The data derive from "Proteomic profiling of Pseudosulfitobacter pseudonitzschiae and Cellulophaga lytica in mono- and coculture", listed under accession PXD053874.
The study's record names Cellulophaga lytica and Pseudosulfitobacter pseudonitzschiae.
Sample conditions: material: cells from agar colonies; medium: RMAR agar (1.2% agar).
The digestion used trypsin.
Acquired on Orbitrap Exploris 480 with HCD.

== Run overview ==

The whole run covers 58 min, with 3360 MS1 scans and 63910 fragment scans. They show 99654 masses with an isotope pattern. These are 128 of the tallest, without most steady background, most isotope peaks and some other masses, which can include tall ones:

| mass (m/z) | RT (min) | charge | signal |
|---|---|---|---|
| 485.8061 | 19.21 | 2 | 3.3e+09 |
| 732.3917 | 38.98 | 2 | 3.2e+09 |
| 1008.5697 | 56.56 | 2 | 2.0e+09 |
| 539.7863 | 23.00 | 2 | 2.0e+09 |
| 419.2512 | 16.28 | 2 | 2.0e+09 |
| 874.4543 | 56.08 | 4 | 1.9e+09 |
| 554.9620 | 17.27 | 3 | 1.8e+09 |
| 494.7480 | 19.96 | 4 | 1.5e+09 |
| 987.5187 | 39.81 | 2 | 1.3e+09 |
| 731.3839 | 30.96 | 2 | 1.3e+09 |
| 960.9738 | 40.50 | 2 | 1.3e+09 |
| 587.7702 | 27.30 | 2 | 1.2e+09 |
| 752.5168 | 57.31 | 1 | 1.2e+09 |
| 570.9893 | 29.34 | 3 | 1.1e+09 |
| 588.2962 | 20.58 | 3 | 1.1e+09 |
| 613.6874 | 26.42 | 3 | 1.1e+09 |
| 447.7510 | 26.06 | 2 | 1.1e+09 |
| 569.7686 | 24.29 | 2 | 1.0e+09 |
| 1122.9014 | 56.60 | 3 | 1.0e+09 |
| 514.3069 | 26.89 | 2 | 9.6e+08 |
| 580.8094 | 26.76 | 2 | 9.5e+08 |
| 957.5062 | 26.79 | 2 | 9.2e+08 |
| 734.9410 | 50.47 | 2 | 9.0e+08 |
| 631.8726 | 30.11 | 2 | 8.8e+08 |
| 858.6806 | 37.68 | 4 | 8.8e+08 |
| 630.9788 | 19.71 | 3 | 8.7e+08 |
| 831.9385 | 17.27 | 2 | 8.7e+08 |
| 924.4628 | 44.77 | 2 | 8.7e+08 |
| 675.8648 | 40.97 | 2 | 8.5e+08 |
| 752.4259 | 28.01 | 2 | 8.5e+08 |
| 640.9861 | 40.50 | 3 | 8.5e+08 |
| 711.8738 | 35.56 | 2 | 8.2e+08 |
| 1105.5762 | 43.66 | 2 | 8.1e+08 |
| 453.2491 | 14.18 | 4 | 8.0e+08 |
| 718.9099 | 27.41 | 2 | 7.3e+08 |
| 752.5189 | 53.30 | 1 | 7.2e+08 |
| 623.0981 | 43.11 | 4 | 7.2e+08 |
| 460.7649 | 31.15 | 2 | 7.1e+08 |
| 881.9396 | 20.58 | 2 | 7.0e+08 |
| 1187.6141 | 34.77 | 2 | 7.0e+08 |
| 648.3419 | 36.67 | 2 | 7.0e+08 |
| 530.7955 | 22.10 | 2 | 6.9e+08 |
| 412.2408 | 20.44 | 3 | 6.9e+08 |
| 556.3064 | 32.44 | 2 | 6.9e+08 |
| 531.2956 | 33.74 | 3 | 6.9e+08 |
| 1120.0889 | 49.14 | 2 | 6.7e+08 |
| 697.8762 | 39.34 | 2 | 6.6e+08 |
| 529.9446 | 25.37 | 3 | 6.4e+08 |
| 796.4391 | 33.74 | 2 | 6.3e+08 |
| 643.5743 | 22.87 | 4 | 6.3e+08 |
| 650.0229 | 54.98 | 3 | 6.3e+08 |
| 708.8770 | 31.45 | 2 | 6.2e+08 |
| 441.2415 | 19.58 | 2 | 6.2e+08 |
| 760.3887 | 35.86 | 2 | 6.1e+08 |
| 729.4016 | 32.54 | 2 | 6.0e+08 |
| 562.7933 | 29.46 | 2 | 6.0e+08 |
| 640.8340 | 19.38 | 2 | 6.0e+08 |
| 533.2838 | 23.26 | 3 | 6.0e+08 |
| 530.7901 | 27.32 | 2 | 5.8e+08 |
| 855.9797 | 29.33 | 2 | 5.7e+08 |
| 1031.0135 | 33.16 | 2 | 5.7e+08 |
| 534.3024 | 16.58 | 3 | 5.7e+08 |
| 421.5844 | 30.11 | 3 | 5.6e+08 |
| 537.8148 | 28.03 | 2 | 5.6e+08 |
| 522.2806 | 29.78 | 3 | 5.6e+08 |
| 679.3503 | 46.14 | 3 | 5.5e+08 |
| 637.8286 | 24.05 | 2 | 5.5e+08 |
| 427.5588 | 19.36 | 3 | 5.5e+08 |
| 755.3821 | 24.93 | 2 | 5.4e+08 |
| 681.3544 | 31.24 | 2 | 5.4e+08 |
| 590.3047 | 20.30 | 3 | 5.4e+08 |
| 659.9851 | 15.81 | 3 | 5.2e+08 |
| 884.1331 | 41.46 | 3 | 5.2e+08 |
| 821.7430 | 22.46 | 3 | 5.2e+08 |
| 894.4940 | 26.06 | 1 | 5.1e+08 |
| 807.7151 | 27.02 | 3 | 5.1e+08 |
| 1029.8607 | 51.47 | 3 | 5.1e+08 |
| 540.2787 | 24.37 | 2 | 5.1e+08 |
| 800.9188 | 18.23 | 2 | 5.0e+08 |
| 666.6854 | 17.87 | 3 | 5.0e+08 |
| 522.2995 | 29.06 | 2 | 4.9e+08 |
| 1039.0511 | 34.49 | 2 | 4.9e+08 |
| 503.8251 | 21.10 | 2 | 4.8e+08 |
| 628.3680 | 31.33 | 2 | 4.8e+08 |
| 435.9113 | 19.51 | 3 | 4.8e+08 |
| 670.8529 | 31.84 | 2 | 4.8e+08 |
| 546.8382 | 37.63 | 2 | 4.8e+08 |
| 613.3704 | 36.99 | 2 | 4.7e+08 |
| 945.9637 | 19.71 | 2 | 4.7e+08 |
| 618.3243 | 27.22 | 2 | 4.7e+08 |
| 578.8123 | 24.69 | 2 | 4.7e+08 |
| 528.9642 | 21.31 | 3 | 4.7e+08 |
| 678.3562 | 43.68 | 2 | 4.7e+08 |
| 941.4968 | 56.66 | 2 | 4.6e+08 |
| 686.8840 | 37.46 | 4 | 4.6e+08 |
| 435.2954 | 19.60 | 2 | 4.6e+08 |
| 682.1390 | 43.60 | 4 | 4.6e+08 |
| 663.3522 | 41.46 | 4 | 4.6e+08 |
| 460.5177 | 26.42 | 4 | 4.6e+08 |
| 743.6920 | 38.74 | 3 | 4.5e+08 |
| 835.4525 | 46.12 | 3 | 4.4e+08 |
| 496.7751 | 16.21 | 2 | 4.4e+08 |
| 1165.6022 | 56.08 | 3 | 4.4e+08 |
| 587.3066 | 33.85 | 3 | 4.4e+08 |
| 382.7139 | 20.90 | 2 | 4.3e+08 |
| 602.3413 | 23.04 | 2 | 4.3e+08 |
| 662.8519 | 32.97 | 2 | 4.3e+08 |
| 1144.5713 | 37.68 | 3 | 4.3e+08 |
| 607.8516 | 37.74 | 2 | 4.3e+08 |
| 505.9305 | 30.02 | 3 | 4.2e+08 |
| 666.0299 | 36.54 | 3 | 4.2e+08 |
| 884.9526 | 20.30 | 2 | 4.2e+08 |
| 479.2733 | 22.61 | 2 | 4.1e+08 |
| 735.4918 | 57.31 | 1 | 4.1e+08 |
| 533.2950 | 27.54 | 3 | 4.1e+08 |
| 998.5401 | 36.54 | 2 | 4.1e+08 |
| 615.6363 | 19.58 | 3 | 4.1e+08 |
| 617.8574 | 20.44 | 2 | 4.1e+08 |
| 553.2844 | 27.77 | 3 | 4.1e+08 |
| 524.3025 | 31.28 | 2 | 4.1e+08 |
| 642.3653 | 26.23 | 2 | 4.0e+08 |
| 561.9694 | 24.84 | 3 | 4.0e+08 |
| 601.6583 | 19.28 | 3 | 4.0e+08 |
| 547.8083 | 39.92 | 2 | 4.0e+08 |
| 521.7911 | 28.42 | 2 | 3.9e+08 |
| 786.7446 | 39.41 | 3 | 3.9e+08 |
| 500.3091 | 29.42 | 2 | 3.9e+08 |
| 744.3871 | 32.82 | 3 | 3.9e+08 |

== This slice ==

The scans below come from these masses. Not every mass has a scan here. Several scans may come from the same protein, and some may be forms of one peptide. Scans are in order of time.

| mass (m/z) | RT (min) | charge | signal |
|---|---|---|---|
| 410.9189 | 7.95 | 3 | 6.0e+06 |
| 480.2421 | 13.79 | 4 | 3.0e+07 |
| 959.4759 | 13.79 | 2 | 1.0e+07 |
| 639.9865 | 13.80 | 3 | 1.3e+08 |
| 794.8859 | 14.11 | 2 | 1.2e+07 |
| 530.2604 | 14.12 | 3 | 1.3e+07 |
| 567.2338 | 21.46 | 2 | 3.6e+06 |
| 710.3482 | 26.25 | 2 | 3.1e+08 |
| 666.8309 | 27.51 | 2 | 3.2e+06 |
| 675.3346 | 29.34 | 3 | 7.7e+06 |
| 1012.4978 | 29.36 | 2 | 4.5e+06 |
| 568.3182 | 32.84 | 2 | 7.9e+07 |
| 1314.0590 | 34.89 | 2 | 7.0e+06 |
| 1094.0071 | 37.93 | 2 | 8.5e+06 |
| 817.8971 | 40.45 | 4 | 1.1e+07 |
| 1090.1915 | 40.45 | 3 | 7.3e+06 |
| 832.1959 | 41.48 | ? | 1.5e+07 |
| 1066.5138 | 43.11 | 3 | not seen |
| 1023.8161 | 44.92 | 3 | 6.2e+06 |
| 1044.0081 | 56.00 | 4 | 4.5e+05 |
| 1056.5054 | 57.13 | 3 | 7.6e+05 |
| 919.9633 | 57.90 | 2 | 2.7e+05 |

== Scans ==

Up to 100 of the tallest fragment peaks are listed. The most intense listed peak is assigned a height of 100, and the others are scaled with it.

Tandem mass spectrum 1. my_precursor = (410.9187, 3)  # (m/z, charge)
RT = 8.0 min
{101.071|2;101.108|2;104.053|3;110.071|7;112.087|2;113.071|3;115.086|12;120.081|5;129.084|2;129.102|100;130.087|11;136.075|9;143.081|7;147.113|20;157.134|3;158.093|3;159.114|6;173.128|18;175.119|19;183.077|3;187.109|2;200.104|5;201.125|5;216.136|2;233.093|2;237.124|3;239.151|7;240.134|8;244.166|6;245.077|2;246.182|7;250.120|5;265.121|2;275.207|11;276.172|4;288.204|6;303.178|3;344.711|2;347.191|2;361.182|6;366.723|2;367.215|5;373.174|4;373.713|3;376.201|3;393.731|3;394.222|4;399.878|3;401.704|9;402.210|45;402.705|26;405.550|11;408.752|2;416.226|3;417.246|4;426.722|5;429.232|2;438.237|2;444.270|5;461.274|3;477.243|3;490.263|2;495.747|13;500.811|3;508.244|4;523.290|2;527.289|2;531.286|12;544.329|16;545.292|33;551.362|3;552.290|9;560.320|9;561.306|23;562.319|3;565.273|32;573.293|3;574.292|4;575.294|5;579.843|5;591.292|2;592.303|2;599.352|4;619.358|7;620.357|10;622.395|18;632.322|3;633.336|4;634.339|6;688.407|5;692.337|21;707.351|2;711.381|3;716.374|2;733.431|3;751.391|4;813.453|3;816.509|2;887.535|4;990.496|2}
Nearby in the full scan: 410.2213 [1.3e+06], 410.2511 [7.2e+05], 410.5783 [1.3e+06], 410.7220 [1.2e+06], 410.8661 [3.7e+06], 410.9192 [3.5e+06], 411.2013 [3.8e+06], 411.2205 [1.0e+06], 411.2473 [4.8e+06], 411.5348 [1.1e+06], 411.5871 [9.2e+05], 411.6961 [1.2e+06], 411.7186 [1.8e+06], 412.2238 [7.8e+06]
Assigned peaks:
- 147.113: y1 +K
- 275.207: y2 +K
- 688.407: y6
- 816.509: y7 +K
- 408.752: y7++
- 887.535: y8 +A
- 444.270: y8++
- 500.811: y9++ +I
- 544.329: y10++ +S
- 579.843: y11++ +A
- 143.081: b2 +AA
- 129.102: y1-H2O
- 130.087: y1-NH3
- 187.109: y3-NH3++
- 115.086: a2
- 101.071: imm. Q
- 101.108: imm. K
Leading candidate: AASIAKQAVDKK picked at isotope +1 [fairly confident]
Source protein: Aconitate hydratase A (Celly_0466, F0R9H9)

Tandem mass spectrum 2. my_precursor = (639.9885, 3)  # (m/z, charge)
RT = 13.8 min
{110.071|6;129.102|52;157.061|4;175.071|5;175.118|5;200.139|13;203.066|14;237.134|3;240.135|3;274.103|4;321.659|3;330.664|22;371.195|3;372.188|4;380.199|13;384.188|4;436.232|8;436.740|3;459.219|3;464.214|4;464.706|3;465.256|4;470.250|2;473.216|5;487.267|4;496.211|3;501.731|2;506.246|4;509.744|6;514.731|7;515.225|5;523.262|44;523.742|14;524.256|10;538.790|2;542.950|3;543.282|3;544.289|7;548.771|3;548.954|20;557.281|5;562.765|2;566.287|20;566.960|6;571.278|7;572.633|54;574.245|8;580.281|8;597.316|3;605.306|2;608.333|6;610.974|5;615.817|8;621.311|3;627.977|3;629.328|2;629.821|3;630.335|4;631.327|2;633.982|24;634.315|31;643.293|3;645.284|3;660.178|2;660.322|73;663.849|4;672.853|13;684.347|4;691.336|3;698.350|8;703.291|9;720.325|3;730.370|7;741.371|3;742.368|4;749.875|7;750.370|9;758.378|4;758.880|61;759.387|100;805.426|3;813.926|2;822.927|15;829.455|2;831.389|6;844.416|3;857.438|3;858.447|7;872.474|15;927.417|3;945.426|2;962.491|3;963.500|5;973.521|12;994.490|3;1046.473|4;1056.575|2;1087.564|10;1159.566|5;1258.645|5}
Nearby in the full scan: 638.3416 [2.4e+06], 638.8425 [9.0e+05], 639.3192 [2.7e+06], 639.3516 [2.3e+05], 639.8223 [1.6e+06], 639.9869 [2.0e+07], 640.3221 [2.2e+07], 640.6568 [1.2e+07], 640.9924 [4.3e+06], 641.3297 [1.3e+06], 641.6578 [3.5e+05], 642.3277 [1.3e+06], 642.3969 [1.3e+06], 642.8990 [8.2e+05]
Assigned peaks:
- 175.118: y1 +R
- 436.232: y3 +FN
- 523.262: y4 +S
- 660.322: y5 +H
- 330.664: y5++
- 759.387: y6 +V
- 380.199: y6++
- 872.474: y7 +I
- 436.740: y7++
- 973.521: y8 +T
- 487.267: y8++
- 1087.564: y9 +N
- 544.289: y9++
- 608.333: y10++ +K
- 672.853: y11++ +E
- 730.370: y12++ +D
- 758.880: y13++ +G
- 822.927: y14++ +K
- 548.954: y14+++
- 858.447: y15++ +A
- 572.633: y15+++
- 610.974: y16+++ +D
- 203.066: b2 +SD
- 274.103: b3 +A
- 459.219: b5 +KG
- 574.245: b6 +D
- 703.291: b7 +E
- 831.389: b8 +K
- 945.426: b9 +N
- 473.216: b9++
- 1046.473: b10 +T
- 523.742: b10++
- 1159.566: b11 +I
- 580.281: b11++
- 629.821: b12++ +V
- 698.350: b13++ +H
- 643.293: y5-NH3
- 321.659: y5-H2O++
- 741.371: y6-H2O
- 742.368: y6-NH3
- 371.195: y6-H2O++
- 663.849: y11-H2O++
- 749.875: y13-H2O++
- 750.370: y13-NH3++
- 813.926: y14-H2O++
- 384.188: b4-H2O
- 927.417: b9-H2O
- 464.214: b9-H2O++
- 464.706: b9-NH3++
- 514.731: b10-H2O++
- 515.225: b10-NH3++
- 571.278: b11-H2O++
- 621.311: b12-NH3++
- 175.071: a2
- 633.982: prec-H2O+++
- 634.315: prec-NH3+++
- 200.139: AK internal
- 237.134: VH internal
- 372.188: EKN internal
- 110.071: imm. H
Leading candidate: SDAKGDEKNTIVHSFNR [confident]
Source protein: Aconitate hydratase A (Celly_0466, F0R9H9)

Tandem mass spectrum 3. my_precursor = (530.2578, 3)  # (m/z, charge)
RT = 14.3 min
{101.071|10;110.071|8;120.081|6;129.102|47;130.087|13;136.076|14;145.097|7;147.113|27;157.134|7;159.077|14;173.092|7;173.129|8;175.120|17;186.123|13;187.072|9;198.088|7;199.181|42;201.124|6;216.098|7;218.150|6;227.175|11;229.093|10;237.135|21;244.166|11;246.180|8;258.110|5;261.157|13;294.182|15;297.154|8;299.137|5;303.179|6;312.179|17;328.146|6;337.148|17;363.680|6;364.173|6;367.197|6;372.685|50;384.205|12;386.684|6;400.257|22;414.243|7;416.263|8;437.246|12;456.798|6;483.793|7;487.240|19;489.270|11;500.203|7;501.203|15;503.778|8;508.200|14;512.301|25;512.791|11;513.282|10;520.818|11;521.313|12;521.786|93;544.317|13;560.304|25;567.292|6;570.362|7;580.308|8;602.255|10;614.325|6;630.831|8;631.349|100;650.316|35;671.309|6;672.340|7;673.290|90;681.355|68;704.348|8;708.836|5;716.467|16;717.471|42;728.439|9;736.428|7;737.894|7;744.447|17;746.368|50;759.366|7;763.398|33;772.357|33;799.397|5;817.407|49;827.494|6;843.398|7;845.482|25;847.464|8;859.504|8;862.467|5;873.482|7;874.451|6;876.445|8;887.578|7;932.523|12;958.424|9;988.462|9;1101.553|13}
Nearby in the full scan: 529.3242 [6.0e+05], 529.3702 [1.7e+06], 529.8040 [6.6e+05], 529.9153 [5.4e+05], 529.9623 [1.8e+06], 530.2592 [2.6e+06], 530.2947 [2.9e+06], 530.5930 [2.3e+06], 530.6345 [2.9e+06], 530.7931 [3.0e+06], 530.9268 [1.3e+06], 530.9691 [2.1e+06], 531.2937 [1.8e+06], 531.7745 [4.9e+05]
Assigned peaks:
- 147.113: y1 +K
- 246.180: y2 +V
- 489.270: y4 +NE
- 560.304: y5 +A
- 631.349: y6 +A
- 746.368: y7 +D
- 817.407: y8 +A
- 708.836: y13++
- 759.366: y14++ +T
- 173.092: b2 +AT
- 673.290: b6
- 337.148: b6++
- 772.357: b7 +V
- 386.684: b7++
- 843.398: b8 +A
- 958.424: b9 +D
- 129.102: y1-H2O
- 130.087: y1-NH3
- 799.397: y8-H2O
- 328.146: b6-H2O++
- 145.097: a2
- 258.110: ADA internal
- 501.203: DRND internal
Leading candidate: ATDRNDVADAANEVK [confident]
Source protein: Aconitate hydratase A (Celly_0466, F0R9H9)
Apparently also in the isolation window: QSTISQLQR, 2+, precursor 530.79. Ions: y1 175.120, b2 216.098, y2 303.179, y3 416.263, y4 544.317, y7 845.482, y8 932.523

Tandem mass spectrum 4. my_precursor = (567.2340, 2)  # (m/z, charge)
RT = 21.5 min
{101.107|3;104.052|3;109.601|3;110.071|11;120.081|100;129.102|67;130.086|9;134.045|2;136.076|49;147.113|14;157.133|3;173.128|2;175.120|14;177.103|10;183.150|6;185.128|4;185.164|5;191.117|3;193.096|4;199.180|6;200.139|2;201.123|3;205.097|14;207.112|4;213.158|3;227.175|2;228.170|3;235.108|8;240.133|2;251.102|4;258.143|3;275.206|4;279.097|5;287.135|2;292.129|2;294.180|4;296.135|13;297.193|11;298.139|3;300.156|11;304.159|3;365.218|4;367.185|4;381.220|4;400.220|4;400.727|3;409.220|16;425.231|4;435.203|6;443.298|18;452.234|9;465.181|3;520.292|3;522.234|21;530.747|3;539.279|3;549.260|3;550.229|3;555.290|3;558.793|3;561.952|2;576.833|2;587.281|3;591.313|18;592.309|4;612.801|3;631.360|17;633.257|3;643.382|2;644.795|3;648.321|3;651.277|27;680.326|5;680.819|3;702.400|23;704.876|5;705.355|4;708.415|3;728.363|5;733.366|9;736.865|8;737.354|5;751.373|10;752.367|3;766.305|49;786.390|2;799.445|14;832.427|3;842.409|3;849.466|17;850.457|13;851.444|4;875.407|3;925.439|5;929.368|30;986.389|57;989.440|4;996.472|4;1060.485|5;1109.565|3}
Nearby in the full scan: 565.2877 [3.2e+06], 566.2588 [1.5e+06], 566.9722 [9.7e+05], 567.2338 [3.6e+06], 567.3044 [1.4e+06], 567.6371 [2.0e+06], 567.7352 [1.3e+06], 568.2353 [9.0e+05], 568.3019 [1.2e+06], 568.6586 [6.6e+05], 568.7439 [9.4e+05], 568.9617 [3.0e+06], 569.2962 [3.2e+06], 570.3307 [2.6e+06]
Assigned peaks:
- 175.120: y1 +R
- 304.159: y2 +E
- 435.203: y3 +M
- 522.234: y4 +S
- 651.277: y5 +E
- 766.305: y6 +D
- 929.368: y7 +Y
- 986.389: y8 +G
- 205.097: b2 +FG
- 287.135: y2-NH3
- 177.103: a2
- 251.102: YD-CO internal
- 279.097: YD internal
- 104.052: imm. M
- 120.081: imm. F
- 136.076: imm. Y
Leading candidate: FGYDESMER [confident]
Source protein: Aconitate hydratase A (Celly_0466, F0R9H9)

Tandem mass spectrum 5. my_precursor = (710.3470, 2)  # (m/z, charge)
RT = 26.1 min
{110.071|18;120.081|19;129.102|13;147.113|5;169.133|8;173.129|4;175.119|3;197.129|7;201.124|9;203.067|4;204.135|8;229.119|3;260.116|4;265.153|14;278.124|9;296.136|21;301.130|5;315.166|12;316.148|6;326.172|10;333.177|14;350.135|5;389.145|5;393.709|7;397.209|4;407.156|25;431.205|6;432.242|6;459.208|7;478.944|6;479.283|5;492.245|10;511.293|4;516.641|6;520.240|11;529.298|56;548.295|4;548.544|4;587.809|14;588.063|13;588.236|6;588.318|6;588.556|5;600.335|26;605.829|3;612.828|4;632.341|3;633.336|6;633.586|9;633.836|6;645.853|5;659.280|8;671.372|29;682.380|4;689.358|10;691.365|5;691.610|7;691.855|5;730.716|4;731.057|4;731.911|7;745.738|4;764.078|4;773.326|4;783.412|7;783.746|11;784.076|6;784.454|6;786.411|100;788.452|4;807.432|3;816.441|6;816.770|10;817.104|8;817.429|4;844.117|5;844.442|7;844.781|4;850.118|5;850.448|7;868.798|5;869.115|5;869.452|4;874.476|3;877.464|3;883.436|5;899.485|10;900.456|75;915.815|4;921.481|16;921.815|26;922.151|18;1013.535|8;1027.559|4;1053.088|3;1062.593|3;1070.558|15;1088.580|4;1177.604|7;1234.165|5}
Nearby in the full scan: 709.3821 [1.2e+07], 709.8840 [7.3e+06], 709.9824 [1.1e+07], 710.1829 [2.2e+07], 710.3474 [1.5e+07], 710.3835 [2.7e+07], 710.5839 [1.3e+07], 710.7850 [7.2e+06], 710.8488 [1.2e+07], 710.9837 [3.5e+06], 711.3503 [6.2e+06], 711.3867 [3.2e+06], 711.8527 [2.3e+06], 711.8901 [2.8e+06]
Assigned peaks:
- 175.119: y1 +R
- 632.341: y5
- 689.358: y6 +G
- 786.411: y7 +P
- 393.709: y7++
- 900.456: y8 +N
- 1013.535: y9 +I
- 1070.558: y10 +G
- 203.067: b2 +SD
- 350.135: b3 +F
- 407.156: b4 +G
- 520.240: b5 +I
- 389.145: b4-H2O
- 492.245: a5
- 120.081: imm. F
Leading candidate: SDFGINPGSEQIR [confident]
Source protein: Aconitate hydratase A (Celly_0466, F0R9H9)
Apparently also in the isolation window: ASHYEAPIRKPLVIGDKGYHDVTVDIAAPVEGK, 5+, precursor 709.98. Ions: y1 147.113, y2 204.135, b3 296.136, y3 333.177, y4 432.242, y5 529.298, y6 600.335, b6 659.280, y7 671.372, y8 784.454, y9 899.485

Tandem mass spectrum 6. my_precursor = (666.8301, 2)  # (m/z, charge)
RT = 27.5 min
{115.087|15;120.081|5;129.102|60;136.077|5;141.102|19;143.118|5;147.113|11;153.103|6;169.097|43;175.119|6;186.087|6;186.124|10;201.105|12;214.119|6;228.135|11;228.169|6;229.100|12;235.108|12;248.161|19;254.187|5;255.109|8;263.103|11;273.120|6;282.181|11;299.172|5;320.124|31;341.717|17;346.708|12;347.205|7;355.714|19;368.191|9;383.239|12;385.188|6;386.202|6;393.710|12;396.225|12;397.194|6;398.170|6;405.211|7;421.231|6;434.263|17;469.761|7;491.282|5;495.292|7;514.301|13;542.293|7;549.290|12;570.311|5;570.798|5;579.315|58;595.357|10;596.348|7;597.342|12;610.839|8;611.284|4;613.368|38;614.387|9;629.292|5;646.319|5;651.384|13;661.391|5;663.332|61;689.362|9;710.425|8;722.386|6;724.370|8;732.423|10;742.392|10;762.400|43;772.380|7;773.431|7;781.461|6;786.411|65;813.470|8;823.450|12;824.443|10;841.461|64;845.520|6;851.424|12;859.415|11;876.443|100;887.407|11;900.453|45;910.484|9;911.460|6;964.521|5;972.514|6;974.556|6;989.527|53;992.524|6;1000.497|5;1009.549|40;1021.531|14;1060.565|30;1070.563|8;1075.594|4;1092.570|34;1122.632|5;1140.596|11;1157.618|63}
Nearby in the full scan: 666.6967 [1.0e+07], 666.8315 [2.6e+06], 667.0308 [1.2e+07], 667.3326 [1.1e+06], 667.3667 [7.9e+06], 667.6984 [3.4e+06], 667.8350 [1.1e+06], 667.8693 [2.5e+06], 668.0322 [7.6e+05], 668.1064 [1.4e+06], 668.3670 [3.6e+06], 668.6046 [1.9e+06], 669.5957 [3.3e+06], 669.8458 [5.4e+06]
Relative to scan 5, this peptide measures about 87.03 Da lighter. Recurring here: scan 5's y1, y6, y7, y7++, y8 and y10. Shifted by that mass: that scan's b3 to 263.103 (b2 here), b4 to 320.124 (b3 here).
Assigned peaks:
- 175.119: y1 +R
- 689.362: y6
- 786.411: y7 +P
- 393.710: y7++
- 900.453: y8 +N
- 1070.563: y10 +GI
- 263.103: b2 +DF
- 320.124: b3 +G
- 235.108: a2
- 120.081: imm. F
Leading candidate: DFGINPGSEQIR [leaning]
Source protein: Aconitate hydratase A (Celly_0466, F0R9H9), if the peptide is right

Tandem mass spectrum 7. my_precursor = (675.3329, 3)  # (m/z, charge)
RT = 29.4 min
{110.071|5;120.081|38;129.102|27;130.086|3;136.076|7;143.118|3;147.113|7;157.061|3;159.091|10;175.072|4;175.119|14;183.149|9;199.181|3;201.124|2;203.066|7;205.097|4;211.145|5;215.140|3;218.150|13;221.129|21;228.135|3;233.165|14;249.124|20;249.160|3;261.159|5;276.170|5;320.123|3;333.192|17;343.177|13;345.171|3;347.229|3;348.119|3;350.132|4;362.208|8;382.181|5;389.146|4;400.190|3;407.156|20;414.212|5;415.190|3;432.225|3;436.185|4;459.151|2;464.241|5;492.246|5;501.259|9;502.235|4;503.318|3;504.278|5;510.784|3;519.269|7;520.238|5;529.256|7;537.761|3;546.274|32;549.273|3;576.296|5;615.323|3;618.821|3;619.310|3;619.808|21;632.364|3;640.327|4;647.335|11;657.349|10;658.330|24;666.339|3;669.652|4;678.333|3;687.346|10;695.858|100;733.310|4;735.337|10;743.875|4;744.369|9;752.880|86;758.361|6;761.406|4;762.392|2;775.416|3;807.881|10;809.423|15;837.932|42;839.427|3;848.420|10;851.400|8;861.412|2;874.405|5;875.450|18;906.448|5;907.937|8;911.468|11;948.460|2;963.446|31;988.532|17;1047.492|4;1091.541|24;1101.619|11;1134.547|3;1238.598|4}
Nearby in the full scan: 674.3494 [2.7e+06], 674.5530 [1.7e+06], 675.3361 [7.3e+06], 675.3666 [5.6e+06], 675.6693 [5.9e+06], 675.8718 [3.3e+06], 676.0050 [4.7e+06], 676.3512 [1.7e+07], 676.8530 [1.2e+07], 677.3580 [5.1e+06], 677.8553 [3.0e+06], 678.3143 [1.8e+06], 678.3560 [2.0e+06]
Against scan 5, this peptide measures about 604.30 Da heavier. The peaks in common include that scan's b2, b3, b4, b5 and y1. Shifted by that mass, divided by the ion's charge: that scan's y7++ to 695.858 (y12++ here).
Assigned peaks:
- 175.119: y1 +R
- 510.784: y8++
- 618.821: y10++ +SE
- 647.335: y11++ +G
- 695.858: y12++ +P
- 752.880: y13++ +N
- 809.423: y14++ +I
- 837.932: y15++ +G
- 911.468: y16++ +F
- 203.066: b2 +SD
- 350.132: b3 +F
- 407.156: b4 +G
- 520.238: b5 +I
- 761.406: y6-H2O
- 762.392: y6-NH3
- 687.346: y12-NH3++
- 743.875: y13-H2O++
- 744.369: y13-NH3++
- 389.146: b4-H2O
- 502.235: b5-H2O
- 175.072: a2
- 492.246: a5
- 669.652: prec-NH3+++
- 205.097: FG internal
- 228.135: IN internal
- 320.123: DFG internal
- 432.225: FGIN internal
- 120.081: imm. F
Leading candidate: SDFGINPGSEQIRFTAER [confident]
Source protein: Aconitate hydratase A (Celly_0466, F0R9H9)
Apparently also in the isolation window: TFIINEEGVVTK, 2+, precursor 675.37. Ions: y1 147.113, b2 249.124, y3 347.229, b3 362.208, y5 503.318, y6 632.364, y8 875.450, y9 988.532, y10 1101.619

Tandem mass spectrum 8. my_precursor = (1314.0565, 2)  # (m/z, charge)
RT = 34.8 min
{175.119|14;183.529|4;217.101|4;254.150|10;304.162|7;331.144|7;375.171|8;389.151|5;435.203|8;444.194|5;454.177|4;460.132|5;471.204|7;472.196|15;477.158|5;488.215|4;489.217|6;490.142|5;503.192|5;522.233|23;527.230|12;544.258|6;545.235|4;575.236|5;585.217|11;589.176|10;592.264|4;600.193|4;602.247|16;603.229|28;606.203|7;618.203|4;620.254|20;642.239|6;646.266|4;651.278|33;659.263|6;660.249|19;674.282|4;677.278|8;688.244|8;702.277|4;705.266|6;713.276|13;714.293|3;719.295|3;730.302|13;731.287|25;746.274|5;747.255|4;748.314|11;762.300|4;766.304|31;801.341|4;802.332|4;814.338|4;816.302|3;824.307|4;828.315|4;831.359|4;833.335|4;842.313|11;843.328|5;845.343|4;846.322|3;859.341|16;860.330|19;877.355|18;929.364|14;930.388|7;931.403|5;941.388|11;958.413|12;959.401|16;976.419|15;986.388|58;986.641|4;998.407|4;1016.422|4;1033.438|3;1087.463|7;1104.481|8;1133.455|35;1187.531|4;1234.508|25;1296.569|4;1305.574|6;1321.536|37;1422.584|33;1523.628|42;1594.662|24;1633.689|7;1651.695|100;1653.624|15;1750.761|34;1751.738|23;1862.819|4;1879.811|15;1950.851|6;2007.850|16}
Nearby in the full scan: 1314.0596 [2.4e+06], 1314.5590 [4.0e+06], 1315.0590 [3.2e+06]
Compared with scan 4, the neutral mass is about 1493.64 Da heavier. Recurring here: that scan's y1, y2, y3, y4, y5, y6, y7 and y8.
Assigned peaks:
- 175.119: y1 +R
- 304.162: y2 +E
- 435.203: y3 +M
- 522.233: y4 +S
- 651.278: y5 +E
- 766.304: y6 +D
- 929.364: y7 +Y
- 986.388: y8 +G
- 1133.455: y9 +F
- 1234.508: y10 +T
- 1321.536: y11 +S
- 1422.584: y12 +T
- 1523.628: y13 +T
- 1594.662: y14 +A
- 1651.695: y15 +G
- 1750.761: y16 +V
- 1879.811: y17 +E
- 1950.851: y18 +A
- 2007.850: y19 +G
- 375.171: b4
- 489.217: b5 +N
- 620.254: b6 +M
- 677.278: b7 +G
- 748.314: b8 +A
- 877.355: b9 +E
- 976.419: b10 +V
- 1033.438: b11 +G
- 1104.481: b12 +A
- 1633.689: y15-H2O
- 931.403: y17-H2O++
- 254.150: b3-H2O
- 471.204: b5-H2O
- 602.247: b6-H2O
- 603.229: b6-NH3
- 659.263: b7-H2O
- 660.249: b7-NH3
- 730.302: b8-H2O
- 731.287: b8-NH3
- 859.341: b9-H2O
- 860.330: b9-NH3
- 958.413: b10-H2O
- 959.401: b10-NH3
- 1016.422: b11-NH3
- 1087.463: b12-NH3
- 1187.531: b13-H2O
- 217.101: IC internal
- 331.144: ICN internal
- 389.151: MGAE internal
Leading candidate: GTICNMGAEVGATTSTFGYDESMER [fairly confident]
Source protein: Aconitate hydratase A (Celly_0466, F0R9H9)

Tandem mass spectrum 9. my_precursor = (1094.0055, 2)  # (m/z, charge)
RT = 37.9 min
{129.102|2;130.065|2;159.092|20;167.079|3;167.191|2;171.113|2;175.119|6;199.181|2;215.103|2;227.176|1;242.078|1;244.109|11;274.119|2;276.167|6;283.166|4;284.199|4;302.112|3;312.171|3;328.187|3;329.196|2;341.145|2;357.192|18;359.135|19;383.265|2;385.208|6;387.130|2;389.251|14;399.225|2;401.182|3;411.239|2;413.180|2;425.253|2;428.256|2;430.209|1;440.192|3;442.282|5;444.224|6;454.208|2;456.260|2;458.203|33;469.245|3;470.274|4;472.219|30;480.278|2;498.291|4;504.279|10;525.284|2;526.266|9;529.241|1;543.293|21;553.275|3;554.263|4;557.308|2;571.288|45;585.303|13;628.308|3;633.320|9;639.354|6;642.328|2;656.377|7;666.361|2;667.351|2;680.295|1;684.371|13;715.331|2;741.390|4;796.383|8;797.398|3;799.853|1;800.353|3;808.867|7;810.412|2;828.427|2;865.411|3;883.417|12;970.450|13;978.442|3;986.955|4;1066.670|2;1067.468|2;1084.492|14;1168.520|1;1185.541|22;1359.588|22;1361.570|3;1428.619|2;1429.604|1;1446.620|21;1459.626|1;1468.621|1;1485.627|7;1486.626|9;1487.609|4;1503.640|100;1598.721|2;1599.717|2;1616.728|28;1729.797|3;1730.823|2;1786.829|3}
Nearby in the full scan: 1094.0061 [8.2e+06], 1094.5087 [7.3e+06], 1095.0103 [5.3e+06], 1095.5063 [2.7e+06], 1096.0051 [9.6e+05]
Assigned peaks:
- 175.119: y1 +R
- 276.167: y2 +T
- 389.251: y3 +L
- 504.279: y4 +D
- 633.320: y5 +E
- 796.383: y6 +Y
- 883.417: y7 +S
- 970.450: y8 +S
- 1084.492: y9 +N
- 1185.541: y10 +T
- 1359.588: y11 +C[+71.0371]
- 680.295: y11++
- 1446.620: y12 +S
- 1503.640: y13 +G
- 1616.728: y14 +I
- 808.867: y14++
- 1729.797: y15 +L
- 865.411: y15++
- 1786.829: y16 +G
- 986.955: y17++ +W
- 215.103: b2 +VD
- 401.182: b3 +W
- 458.203: b4 +G
- 571.288: b5 +L
- 684.371: b6 +I
- 741.390: b7 +G
- 828.427: b8 +S
- 1067.468: y9-NH3
- 1168.520: y10-NH3
- 1428.619: y12-H2O
- 1429.604: y12-NH3
- 1485.627: y13-H2O
- 1598.721: y14-H2O
- 799.853: y14-H2O++
- 800.353: y14-NH3++
- 978.442: y17-NH3++
- 440.192: b4-H2O
- 553.275: b5-H2O
- 666.361: b6-H2O
- 810.412: b8-H2O
- 430.209: a4
- 543.293: a5
- 656.377: a6
- 171.113: GL internal
- 199.181: LI-CO internal
- 227.176: LI internal
- 244.109: WG internal
- 274.119: DW-CO internal
- 284.199: GLI internal
- 302.112: DW internal
- 357.192: WGL internal
- 359.135: DWG internal
- 470.274: WGLI internal
- 472.219: DWGL internal
- 159.092: imm. W
- 1486.626: y13-H2O iso1
- 1599.717: y14-H2O iso1
Leading candidate: VDWGLIGSC[+71.0371]TNSSYEDLTR [fairly confident]
Source protein: Aconitate hydratase A (Celly_0466, F0R9H9)

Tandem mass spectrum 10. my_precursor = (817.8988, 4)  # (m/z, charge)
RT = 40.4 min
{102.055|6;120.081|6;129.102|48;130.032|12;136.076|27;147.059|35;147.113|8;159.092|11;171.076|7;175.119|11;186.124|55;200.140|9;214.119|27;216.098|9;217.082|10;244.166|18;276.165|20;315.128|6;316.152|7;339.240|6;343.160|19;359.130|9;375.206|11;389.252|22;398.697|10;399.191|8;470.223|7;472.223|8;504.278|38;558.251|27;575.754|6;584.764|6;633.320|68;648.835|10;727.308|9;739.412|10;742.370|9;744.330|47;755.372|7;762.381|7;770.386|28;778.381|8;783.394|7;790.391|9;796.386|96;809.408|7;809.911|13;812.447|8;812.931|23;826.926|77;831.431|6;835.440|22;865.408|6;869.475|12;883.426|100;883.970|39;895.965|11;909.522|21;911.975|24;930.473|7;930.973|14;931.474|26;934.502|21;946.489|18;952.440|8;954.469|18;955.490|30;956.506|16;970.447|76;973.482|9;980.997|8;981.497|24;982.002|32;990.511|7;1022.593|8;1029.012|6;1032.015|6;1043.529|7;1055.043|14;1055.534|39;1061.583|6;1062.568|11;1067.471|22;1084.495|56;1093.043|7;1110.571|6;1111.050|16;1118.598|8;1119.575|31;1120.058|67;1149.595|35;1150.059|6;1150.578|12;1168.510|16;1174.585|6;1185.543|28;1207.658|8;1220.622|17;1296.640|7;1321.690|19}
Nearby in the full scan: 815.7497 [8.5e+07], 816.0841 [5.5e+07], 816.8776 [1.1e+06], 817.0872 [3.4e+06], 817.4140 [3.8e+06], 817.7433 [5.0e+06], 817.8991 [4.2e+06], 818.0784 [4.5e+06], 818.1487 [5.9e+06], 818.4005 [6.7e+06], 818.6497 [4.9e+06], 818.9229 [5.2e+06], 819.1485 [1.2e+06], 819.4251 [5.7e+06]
Compared with scan 9, this peptide measures about 1081.57 Da heavier. Recurring here: that scan's y4, y5, y6, y7, y8, y9, y10 and y15++.
Assigned peaks:
- 175.119: y1 +R
- 276.165: y2 +T
- 389.252: y3 +L
- 504.278: y4 +D
- 633.320: y5 +E
- 796.386: y6 +Y
- 398.697: y6++
- 883.426: y7 +S
- 970.447: y8 +S
- 1084.495: y9 +N
- 1185.543: y10 +T
- 865.408: y15++
- 200.140: b2 +AK
- 558.251: b5 +END
- 744.330: b6 +W
- 954.469: b8 +PL
- 648.835: b11++ +KVD
- 770.386: b13++ +WG
- 826.926: b14++ +L
- 911.975: b16++ +IG
- 955.490: b17++ +S
- 1093.043: b19++ +C[+71.0371]T
- 1150.059: b20++ +N
- 186.124: y3-H2O++
- 778.381: y6-H2O
- 952.440: y8-H2O
- 1067.471: y9-NH3
- 1168.510: y10-NH3
- 584.764: y10-NH3++
- 727.308: b6-NH3
- 946.489: b17-H2O++
- 216.098: TN internal
- 339.240: PLK internal
- 472.223: DWGL internal
- 739.412: PLKVDW internal
- 102.055: imm. E
- 136.076: imm. Y
- 159.092: imm. W
Leading candidate: AKENDWPLKVDWGLIGSC[+71.0371]TNSSYEDLTR [fairly confident]
Source protein: Aconitate hydratase A (Celly_0466, F0R9H9)

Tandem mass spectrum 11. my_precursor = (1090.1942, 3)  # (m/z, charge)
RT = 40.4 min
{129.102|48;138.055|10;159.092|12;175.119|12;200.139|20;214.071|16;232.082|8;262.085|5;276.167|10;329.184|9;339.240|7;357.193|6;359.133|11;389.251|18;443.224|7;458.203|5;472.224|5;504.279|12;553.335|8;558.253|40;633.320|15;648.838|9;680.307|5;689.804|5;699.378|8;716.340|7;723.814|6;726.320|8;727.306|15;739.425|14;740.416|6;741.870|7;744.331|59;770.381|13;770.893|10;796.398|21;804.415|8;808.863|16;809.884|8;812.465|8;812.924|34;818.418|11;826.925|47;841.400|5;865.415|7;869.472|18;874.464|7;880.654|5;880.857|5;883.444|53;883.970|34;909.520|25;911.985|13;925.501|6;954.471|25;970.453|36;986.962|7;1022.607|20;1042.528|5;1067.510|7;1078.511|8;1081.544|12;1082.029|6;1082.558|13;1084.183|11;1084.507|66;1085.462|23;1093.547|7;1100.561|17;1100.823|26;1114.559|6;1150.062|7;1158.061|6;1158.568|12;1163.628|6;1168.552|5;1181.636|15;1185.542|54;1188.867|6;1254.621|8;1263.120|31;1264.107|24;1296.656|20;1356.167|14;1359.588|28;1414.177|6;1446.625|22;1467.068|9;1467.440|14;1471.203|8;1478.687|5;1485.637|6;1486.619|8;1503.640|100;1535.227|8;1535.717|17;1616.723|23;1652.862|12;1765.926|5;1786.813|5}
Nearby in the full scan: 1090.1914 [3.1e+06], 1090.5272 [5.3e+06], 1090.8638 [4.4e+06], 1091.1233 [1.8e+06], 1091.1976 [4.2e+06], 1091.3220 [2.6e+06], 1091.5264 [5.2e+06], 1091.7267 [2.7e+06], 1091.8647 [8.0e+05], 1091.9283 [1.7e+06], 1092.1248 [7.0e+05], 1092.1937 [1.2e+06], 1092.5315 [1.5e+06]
Same neutral mass as scan 10, at another charge and at about the same time. Recurring here: that scan's y3, y4, y5, y6, y8, y9, y10 and y15++.
Assigned peaks:
- 175.119: y1 +R
- 276.167: y2 +T
- 389.251: y3 +L
- 504.279: y4 +D
- 633.320: y5 +E
- 796.398: y6 +Y
- 970.453: y8 +SS
- 1084.507: y9 +N
- 1185.542: y10 +T
- 1359.588: y11 +C[+71.0371]
- 680.307: y11++
- 1446.625: y12 +S
- 723.814: y12++
- 1503.640: y13 +G
- 1616.723: y14 +I
- 808.863: y14++
- 865.415: y15++ +L
- 1786.813: y16 +G
- 986.962: y17++ +W
- 1158.061: y20++ +KVD
- 1263.120: y22++ +PL
- 1356.167: y23++ +W
- 1535.227: y26++ +END
- 200.139: b2 +AK
- 329.184: b3 +E
- 443.224: b4 +N
- 558.253: b5 +D
- 744.331: b6 +W
- 841.400: b7 +P
- 954.471: b8 +L
- 1082.558: b9 +K
- 1181.636: b10 +V
- 1296.656: b11 +D
- 648.838: b11++
- 741.870: b12++ +W
- 770.381: b13++ +G
- 1652.862: b14 +L
- 826.925: b14++
- 1765.926: b15 +I
- 911.985: b16++ +G
- 1042.528: b18++ +SC[+71.0371]
- 1150.062: b20++ +TN
- 1485.637: y13-H2O
- 1486.619: y13-NH3
- 1254.621: y22-NH3++
- 726.320: b6-H2O
- 727.306: b6-NH3
- 1163.628: b10-H2O
- 818.418: b14-NH3++
- 874.464: b15-H2O++
- 716.340: a6
- 1084.183: prec-H2O+++
- 262.085: SC[+71.0371] internal
- 339.240: PLK internal
- 357.193: WGL internal
- 359.133: DWG internal
- 458.203: VDWG internal
- 553.335: PLKVD internal
- 159.092: imm. W
- 1158.568: y20++ iso1
- 1535.717: y26++ iso1
Leading candidate: AKENDWPLKVDWGLIGSC[+71.0371]TNSSYEDLTR [fairly confident]
Source protein: Aconitate hydratase A (Celly_0466, F0R9H9)

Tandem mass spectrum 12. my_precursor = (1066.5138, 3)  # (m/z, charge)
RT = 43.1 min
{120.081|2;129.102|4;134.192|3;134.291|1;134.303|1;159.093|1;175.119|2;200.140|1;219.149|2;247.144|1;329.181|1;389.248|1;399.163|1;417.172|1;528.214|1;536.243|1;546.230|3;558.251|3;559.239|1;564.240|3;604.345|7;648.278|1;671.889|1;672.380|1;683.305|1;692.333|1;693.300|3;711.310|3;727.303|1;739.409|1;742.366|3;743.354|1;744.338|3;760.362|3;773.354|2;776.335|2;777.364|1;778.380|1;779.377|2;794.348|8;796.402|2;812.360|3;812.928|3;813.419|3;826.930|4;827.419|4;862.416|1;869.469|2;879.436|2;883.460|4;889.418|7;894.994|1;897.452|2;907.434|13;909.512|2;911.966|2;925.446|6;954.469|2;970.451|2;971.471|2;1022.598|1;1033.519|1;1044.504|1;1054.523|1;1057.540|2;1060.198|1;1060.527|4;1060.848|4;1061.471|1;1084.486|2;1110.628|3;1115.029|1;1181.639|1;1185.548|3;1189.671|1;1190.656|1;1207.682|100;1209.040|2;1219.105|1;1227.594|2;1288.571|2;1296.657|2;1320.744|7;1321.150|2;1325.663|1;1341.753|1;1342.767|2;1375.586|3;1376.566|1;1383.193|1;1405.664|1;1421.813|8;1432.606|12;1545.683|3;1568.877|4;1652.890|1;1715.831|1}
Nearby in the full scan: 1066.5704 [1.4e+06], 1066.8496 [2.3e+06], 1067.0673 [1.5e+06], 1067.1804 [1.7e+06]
Relative to scan 11, the neutral mass is about 71.04 Da lighter. Recurring here: that scan's b11, b14++, b16++, y1, y3, y8, y9 and y10. Shifted by that mass, divided by the ion's charge: that scan's y11 to 1288.571, y12 to 1375.586, y13 to 1432.606, y14 to 1545.683, y14++ to 773.354.
Assigned peaks:
- 175.119: y1 +R
- 389.248: y3 +LT
- 970.451: y8
- 1084.486: y9 +N
- 1185.548: y10 +T
- 1288.571: y11 +C
- 1375.586: y12 +S
- 1432.606: y13 +G
- 1545.683: y14 +I
- 773.354: y14++
- 1227.594: y22++
- 200.140: b2 +AK
- 329.181: b3 +E
- 558.251: b5 +ND
- 744.338: b6 +W
- 954.469: b8 +PL
- 1181.639: b10 +KV
- 1296.657: b11 +D
- 826.930: b14++ +WGL
- 883.460: b15++ +I
- 911.966: b16++ +G
- 1057.540: b19++ +SCT
- 778.380: y6-H2O
- 1219.105: y22-NH3++
- 727.303: b6-NH3
- 1060.527: prec-H2O+++
- 1060.848: prec-NH3+++
- 159.093: imm. W
Leading candidate: AKENDWPLKVDWGLIGSCTNSSYEDLTR [fairly confident]
Source protein: Aconitate hydratase A (Celly_0466, F0R9H9)

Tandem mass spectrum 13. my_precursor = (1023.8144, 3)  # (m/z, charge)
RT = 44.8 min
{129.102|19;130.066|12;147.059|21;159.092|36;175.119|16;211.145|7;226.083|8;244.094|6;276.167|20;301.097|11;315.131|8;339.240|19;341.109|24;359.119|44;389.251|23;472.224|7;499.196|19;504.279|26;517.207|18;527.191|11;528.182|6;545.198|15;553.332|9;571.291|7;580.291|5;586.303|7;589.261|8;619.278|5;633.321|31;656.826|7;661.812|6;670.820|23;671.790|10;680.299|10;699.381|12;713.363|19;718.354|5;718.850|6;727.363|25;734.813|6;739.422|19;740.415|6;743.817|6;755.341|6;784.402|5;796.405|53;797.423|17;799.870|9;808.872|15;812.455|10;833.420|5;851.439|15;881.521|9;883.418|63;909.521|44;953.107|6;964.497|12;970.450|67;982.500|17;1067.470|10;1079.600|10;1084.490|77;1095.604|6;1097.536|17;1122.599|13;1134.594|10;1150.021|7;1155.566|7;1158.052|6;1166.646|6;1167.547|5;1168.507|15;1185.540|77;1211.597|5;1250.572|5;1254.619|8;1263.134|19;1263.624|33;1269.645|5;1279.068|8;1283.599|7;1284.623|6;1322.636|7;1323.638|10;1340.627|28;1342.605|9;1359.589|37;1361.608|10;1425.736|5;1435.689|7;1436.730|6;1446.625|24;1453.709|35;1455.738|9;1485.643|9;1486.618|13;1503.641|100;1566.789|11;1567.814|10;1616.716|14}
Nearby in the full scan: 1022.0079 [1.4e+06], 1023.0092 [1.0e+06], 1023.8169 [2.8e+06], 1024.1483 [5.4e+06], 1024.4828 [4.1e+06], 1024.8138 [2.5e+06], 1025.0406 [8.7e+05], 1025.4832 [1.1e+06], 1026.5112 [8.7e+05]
Compared with scan 11, the neutral mass is about 199.14 Da lighter. The peaks in common include that scan's y11, y11++, y12, y13, y14, y14++, y20++ and y22++. Moved by the same mass: scan 11's b5 to 359.119 (b3 here), b6 to 545.198 (b4 here), b8 to 755.341 (b6 here), b9 to 883.418 (b7 here), b10 to 982.500 (b8 here).
Assigned peaks:
- 175.119: y1 +R
- 276.167: y2 +T
- 389.251: y3 +L
- 504.279: y4 +D
- 633.321: y5 +E
- 970.450: y8 +SSY
- 1084.490: y9 +N
- 1185.540: y10 +T
- 1359.589: y11 +C[+71.0371]
- 680.299: y11++
- 1446.625: y12 +S
- 1503.641: y13 +G
- 1616.716: y14 +I
- 808.872: y14++
- 1158.052: y20++
- 1263.134: y22++ +PL
- 244.094: b2 +EN
- 359.119: b3 +D
- 545.198: b4 +W
- 755.341: b6 +PL
- 883.418: b7 +K
- 982.500: b8 +V
- 1097.536: b9 +D
- 1283.599: b10 +W
- 1340.627: b11 +G
- 670.820: b11++
- 1453.709: b12 +L
- 727.363: b12++
- 1566.789: b13 +I
- 1067.470: y9-NH3
- 1167.547: y10-H2O
- 1168.507: y10-NH3
- 671.790: y11-NH3++
- 1485.643: y13-H2O
- 1486.618: y13-NH3
- 743.817: y13-NH3++
- 799.870: y14-H2O++
- 1254.619: y22-NH3++
- 226.083: b2-H2O
- 341.109: b3-H2O
- 527.191: b4-H2O
- 528.182: b4-NH3
- 964.497: b8-H2O
- 1322.636: b11-H2O
- 661.812: b11-H2O++
- 1435.689: b12-H2O
- 718.354: b12-H2O++
- 718.850: b12-NH3++
- 517.207: a4
- 211.145: PL internal
- 339.240: PLK internal
- 472.224: DWGL internal
- 553.332: PLKVD internal
- 159.092: imm. W
- 1263.624: y22++ iso1
- 1323.638: b11-H2O iso1
Leading candidate: ENDWPLKVDWGLIGSC[+71.0371]TNSSYEDLTR [fairly confident]
Source protein: Aconitate hydratase A (Celly_0466, F0R9H9)

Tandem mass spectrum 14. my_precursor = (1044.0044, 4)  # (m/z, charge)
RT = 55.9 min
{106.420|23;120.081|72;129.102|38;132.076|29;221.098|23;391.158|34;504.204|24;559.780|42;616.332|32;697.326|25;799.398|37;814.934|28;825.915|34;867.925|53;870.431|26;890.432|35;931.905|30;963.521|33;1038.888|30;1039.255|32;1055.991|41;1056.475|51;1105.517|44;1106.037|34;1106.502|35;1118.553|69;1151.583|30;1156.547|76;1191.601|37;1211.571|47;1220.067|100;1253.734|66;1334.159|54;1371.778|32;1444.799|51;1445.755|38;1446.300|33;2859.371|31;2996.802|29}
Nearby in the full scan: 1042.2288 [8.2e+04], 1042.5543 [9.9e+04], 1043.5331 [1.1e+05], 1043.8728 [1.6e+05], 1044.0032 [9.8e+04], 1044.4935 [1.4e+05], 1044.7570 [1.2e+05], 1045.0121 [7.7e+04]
Assigned peaks:
- 931.905: y16++
- 1055.991: y18++ +FT
- 1105.517: y19++ +V
- 1220.067: y22++ +GAT
- 890.432: b8
- 1118.553: b10 +LD
- 559.780: b10++
- 867.925: b15++
- 129.102: y1-H2O
- 1211.571: y22-NH3++
- 120.081: imm. F
Leading candidate: FTAERDGILDIFENLGATVFTNAC[+71.0371]GPC[+71.0371]IGQWDRSDAK [tentative]
Source protein: Aconitate hydratase A (Celly_0466, F0R9H9), if the peptide is right

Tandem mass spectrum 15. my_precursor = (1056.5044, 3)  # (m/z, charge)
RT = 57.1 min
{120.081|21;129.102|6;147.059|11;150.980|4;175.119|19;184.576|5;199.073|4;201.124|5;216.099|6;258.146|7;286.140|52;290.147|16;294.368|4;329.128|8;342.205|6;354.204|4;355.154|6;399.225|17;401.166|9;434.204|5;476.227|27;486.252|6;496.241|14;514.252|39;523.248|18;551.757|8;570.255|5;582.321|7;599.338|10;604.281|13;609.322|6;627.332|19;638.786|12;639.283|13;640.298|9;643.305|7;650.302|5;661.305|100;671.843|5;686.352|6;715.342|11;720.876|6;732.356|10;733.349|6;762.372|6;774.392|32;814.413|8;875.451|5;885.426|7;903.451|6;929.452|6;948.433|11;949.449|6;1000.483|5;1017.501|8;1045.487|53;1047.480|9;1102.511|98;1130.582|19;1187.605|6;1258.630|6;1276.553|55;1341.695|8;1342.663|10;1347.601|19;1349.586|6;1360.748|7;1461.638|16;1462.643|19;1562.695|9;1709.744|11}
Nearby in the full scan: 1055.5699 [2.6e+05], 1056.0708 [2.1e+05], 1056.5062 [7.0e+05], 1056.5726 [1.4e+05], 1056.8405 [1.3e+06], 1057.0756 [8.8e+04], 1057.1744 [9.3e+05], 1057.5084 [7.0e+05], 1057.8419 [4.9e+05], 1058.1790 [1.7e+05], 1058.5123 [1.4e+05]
Assigned peaks:
- 175.119: y1 +R
- 290.147: y2 +D
- 476.227: y3 +W
- 604.281: y4 +Q
- 661.305: y5 +G
- 948.433: y7 +C[+71.0371]I
- 1045.487: y8 +P
- 523.248: y8++
- 1102.511: y9 +G
- 551.757: y9++
- 1276.553: y10 +C[+71.0371]
- 638.786: y10++
- 1347.601: y11 +A
- 1461.638: y12 +N
- 1562.695: y13 +T
- 1709.744: y14 +F
- 286.140: b3 +DGI
- 399.225: b4 +L
- 514.252: b5 +D
- 627.332: b6 +I
- 774.392: b7 +F
- 903.451: b8 +E
- 1017.501: b9 +N
- 1130.582: b10 +L
- 1187.605: b11 +G
- 1258.630: b12 +A
- 643.305: y5-H2O
- 496.241: b5-H2O
- 609.322: b6-H2O
- 885.426: b8-H2O
- 1341.695: b13-H2O
- 1342.663: b13-NH3
- 258.146: a3
- 599.338: a6
- 875.451: a8
- 201.124: TV internal
- 216.099: TN internal
- 329.128: C[+71.0371]GP internal
- 342.205: ILD internal
- 434.204: FTNA internal
- 120.081: imm. F
- 639.283: y10++ iso1
- 1462.643: y12 iso1
Leading candidate: DGILDIFENLGATVFTNAC[+71.0371]GPC[+71.0371]IGQWDR [fairly confident]
Source protein: Aconitate hydratase A (Celly_0466, F0R9H9)

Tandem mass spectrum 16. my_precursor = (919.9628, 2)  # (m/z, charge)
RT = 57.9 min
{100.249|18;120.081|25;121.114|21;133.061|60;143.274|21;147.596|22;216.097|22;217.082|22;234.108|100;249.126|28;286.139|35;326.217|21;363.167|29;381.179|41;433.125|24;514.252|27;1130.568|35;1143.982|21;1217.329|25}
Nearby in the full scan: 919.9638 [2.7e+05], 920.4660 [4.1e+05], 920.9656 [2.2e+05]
Relative to scan 15, this peptide measures about 1328.58 Da lighter. Shared peaks include scan 15's b3, b5 and b10. Moved by the same mass: scan 15's y12 to 133.061 (y1 here), y13 to 234.108 (y2 here).
Assigned peaks:
- 133.061: y1 +N
- 234.108: y2 +T
- 381.179: y3 +F
- 286.139: b3 +DGI
- 514.252: b5 +LD
- 1130.568: b10
- 216.097: y2-H2O
- 217.082: y2-NH3
- 363.167: y3-H2O
- 249.126: FT internal
- 120.081: imm. F
Leading candidate: DGILDIFENLGATVFTN [fairly confident]
Source protein: Aconitate hydratase A (Celly_0466, F0R9H9)

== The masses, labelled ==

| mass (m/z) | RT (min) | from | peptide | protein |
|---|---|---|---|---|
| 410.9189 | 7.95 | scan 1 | AASIAKQAVDKK picked at isotope +1 | Aconitate hydratase A (F0R9H9) |
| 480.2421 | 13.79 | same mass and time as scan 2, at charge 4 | SDAKGDEKNTIVHSFNR | Aconitate hydratase A (F0R9H9) |
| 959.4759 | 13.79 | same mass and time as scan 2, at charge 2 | SDAKGDEKNTIVHSFNR | Aconitate hydratase A (F0R9H9) |
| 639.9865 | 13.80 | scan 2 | SDAKGDEKNTIVHSFNR | Aconitate hydratase A (F0R9H9) |
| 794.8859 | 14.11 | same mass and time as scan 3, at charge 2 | ATDRNDVADAANEVK | Aconitate hydratase A (F0R9H9) |
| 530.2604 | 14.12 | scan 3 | ATDRNDVADAANEVK | Aconitate hydratase A (F0R9H9) |
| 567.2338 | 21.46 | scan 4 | FGYDESMER | Aconitate hydratase A (F0R9H9) |
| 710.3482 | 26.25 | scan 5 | SDFGINPGSEQIR | Aconitate hydratase A (F0R9H9) |
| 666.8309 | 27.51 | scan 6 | DFGINPGSEQIR (uncertain) | Aconitate hydratase A (F0R9H9), if the peptide is right |
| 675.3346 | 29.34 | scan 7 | SDFGINPGSEQIRFTAER | Aconitate hydratase A (F0R9H9) |
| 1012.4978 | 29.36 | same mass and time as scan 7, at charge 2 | SDFGINPGSEQIRFTAER | Aconitate hydratase A (F0R9H9) |
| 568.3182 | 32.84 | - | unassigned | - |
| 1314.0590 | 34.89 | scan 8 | GTICNMGAEVGATTSTFGYDESMER | Aconitate hydratase A (F0R9H9) |
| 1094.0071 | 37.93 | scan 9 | VDWGLIGSC[+71.0371]TNSSYEDLTR | Aconitate hydratase A (F0R9H9) |
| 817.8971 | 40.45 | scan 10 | AKENDWPLKVDWGLIGSC[+71.0371]TNSSYEDLTR | Aconitate hydratase A (F0R9H9) |
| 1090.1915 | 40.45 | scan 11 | AKENDWPLKVDWGLIGSC[+71.0371]TNSSYEDLTR | Aconitate hydratase A (F0R9H9) |
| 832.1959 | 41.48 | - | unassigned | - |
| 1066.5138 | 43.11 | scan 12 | AKENDWPLKVDWGLIGSCTNSSYEDLTR | Aconitate hydratase A (F0R9H9) |
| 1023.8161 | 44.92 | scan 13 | ENDWPLKVDWGLIGSC[+71.0371]TNSSYEDLTR | Aconitate hydratase A (F0R9H9) |
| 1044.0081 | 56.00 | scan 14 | FTAERDGILDIFENLGATVFTNAC[+71.0371]GPC[+71.0371]IGQWDRSDAK (uncertain) | Aconitate hydratase A (F0R9H9), if the peptide is right |
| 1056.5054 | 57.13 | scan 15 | DGILDIFENLGATVFTNAC[+71.0371]GPC[+71.0371]IGQWDR | Aconitate hydratase A (F0R9H9) |
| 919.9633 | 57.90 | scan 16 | DGILDIFENLGATVFTN | Aconitate hydratase A (F0R9H9) |

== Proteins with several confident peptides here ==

- Scans 1, 2, 3, 4, 5, 7, 8, 9, 10, 11, 12, 13, 15 and 16: 12 peptides of Aconitate hydratase A (Celly_0466, F0R9H9). These scans cover residues 249-273, 277-291, 342-381 and 386-448 of its 755 residues. Scans 6 and 14 may belong here too.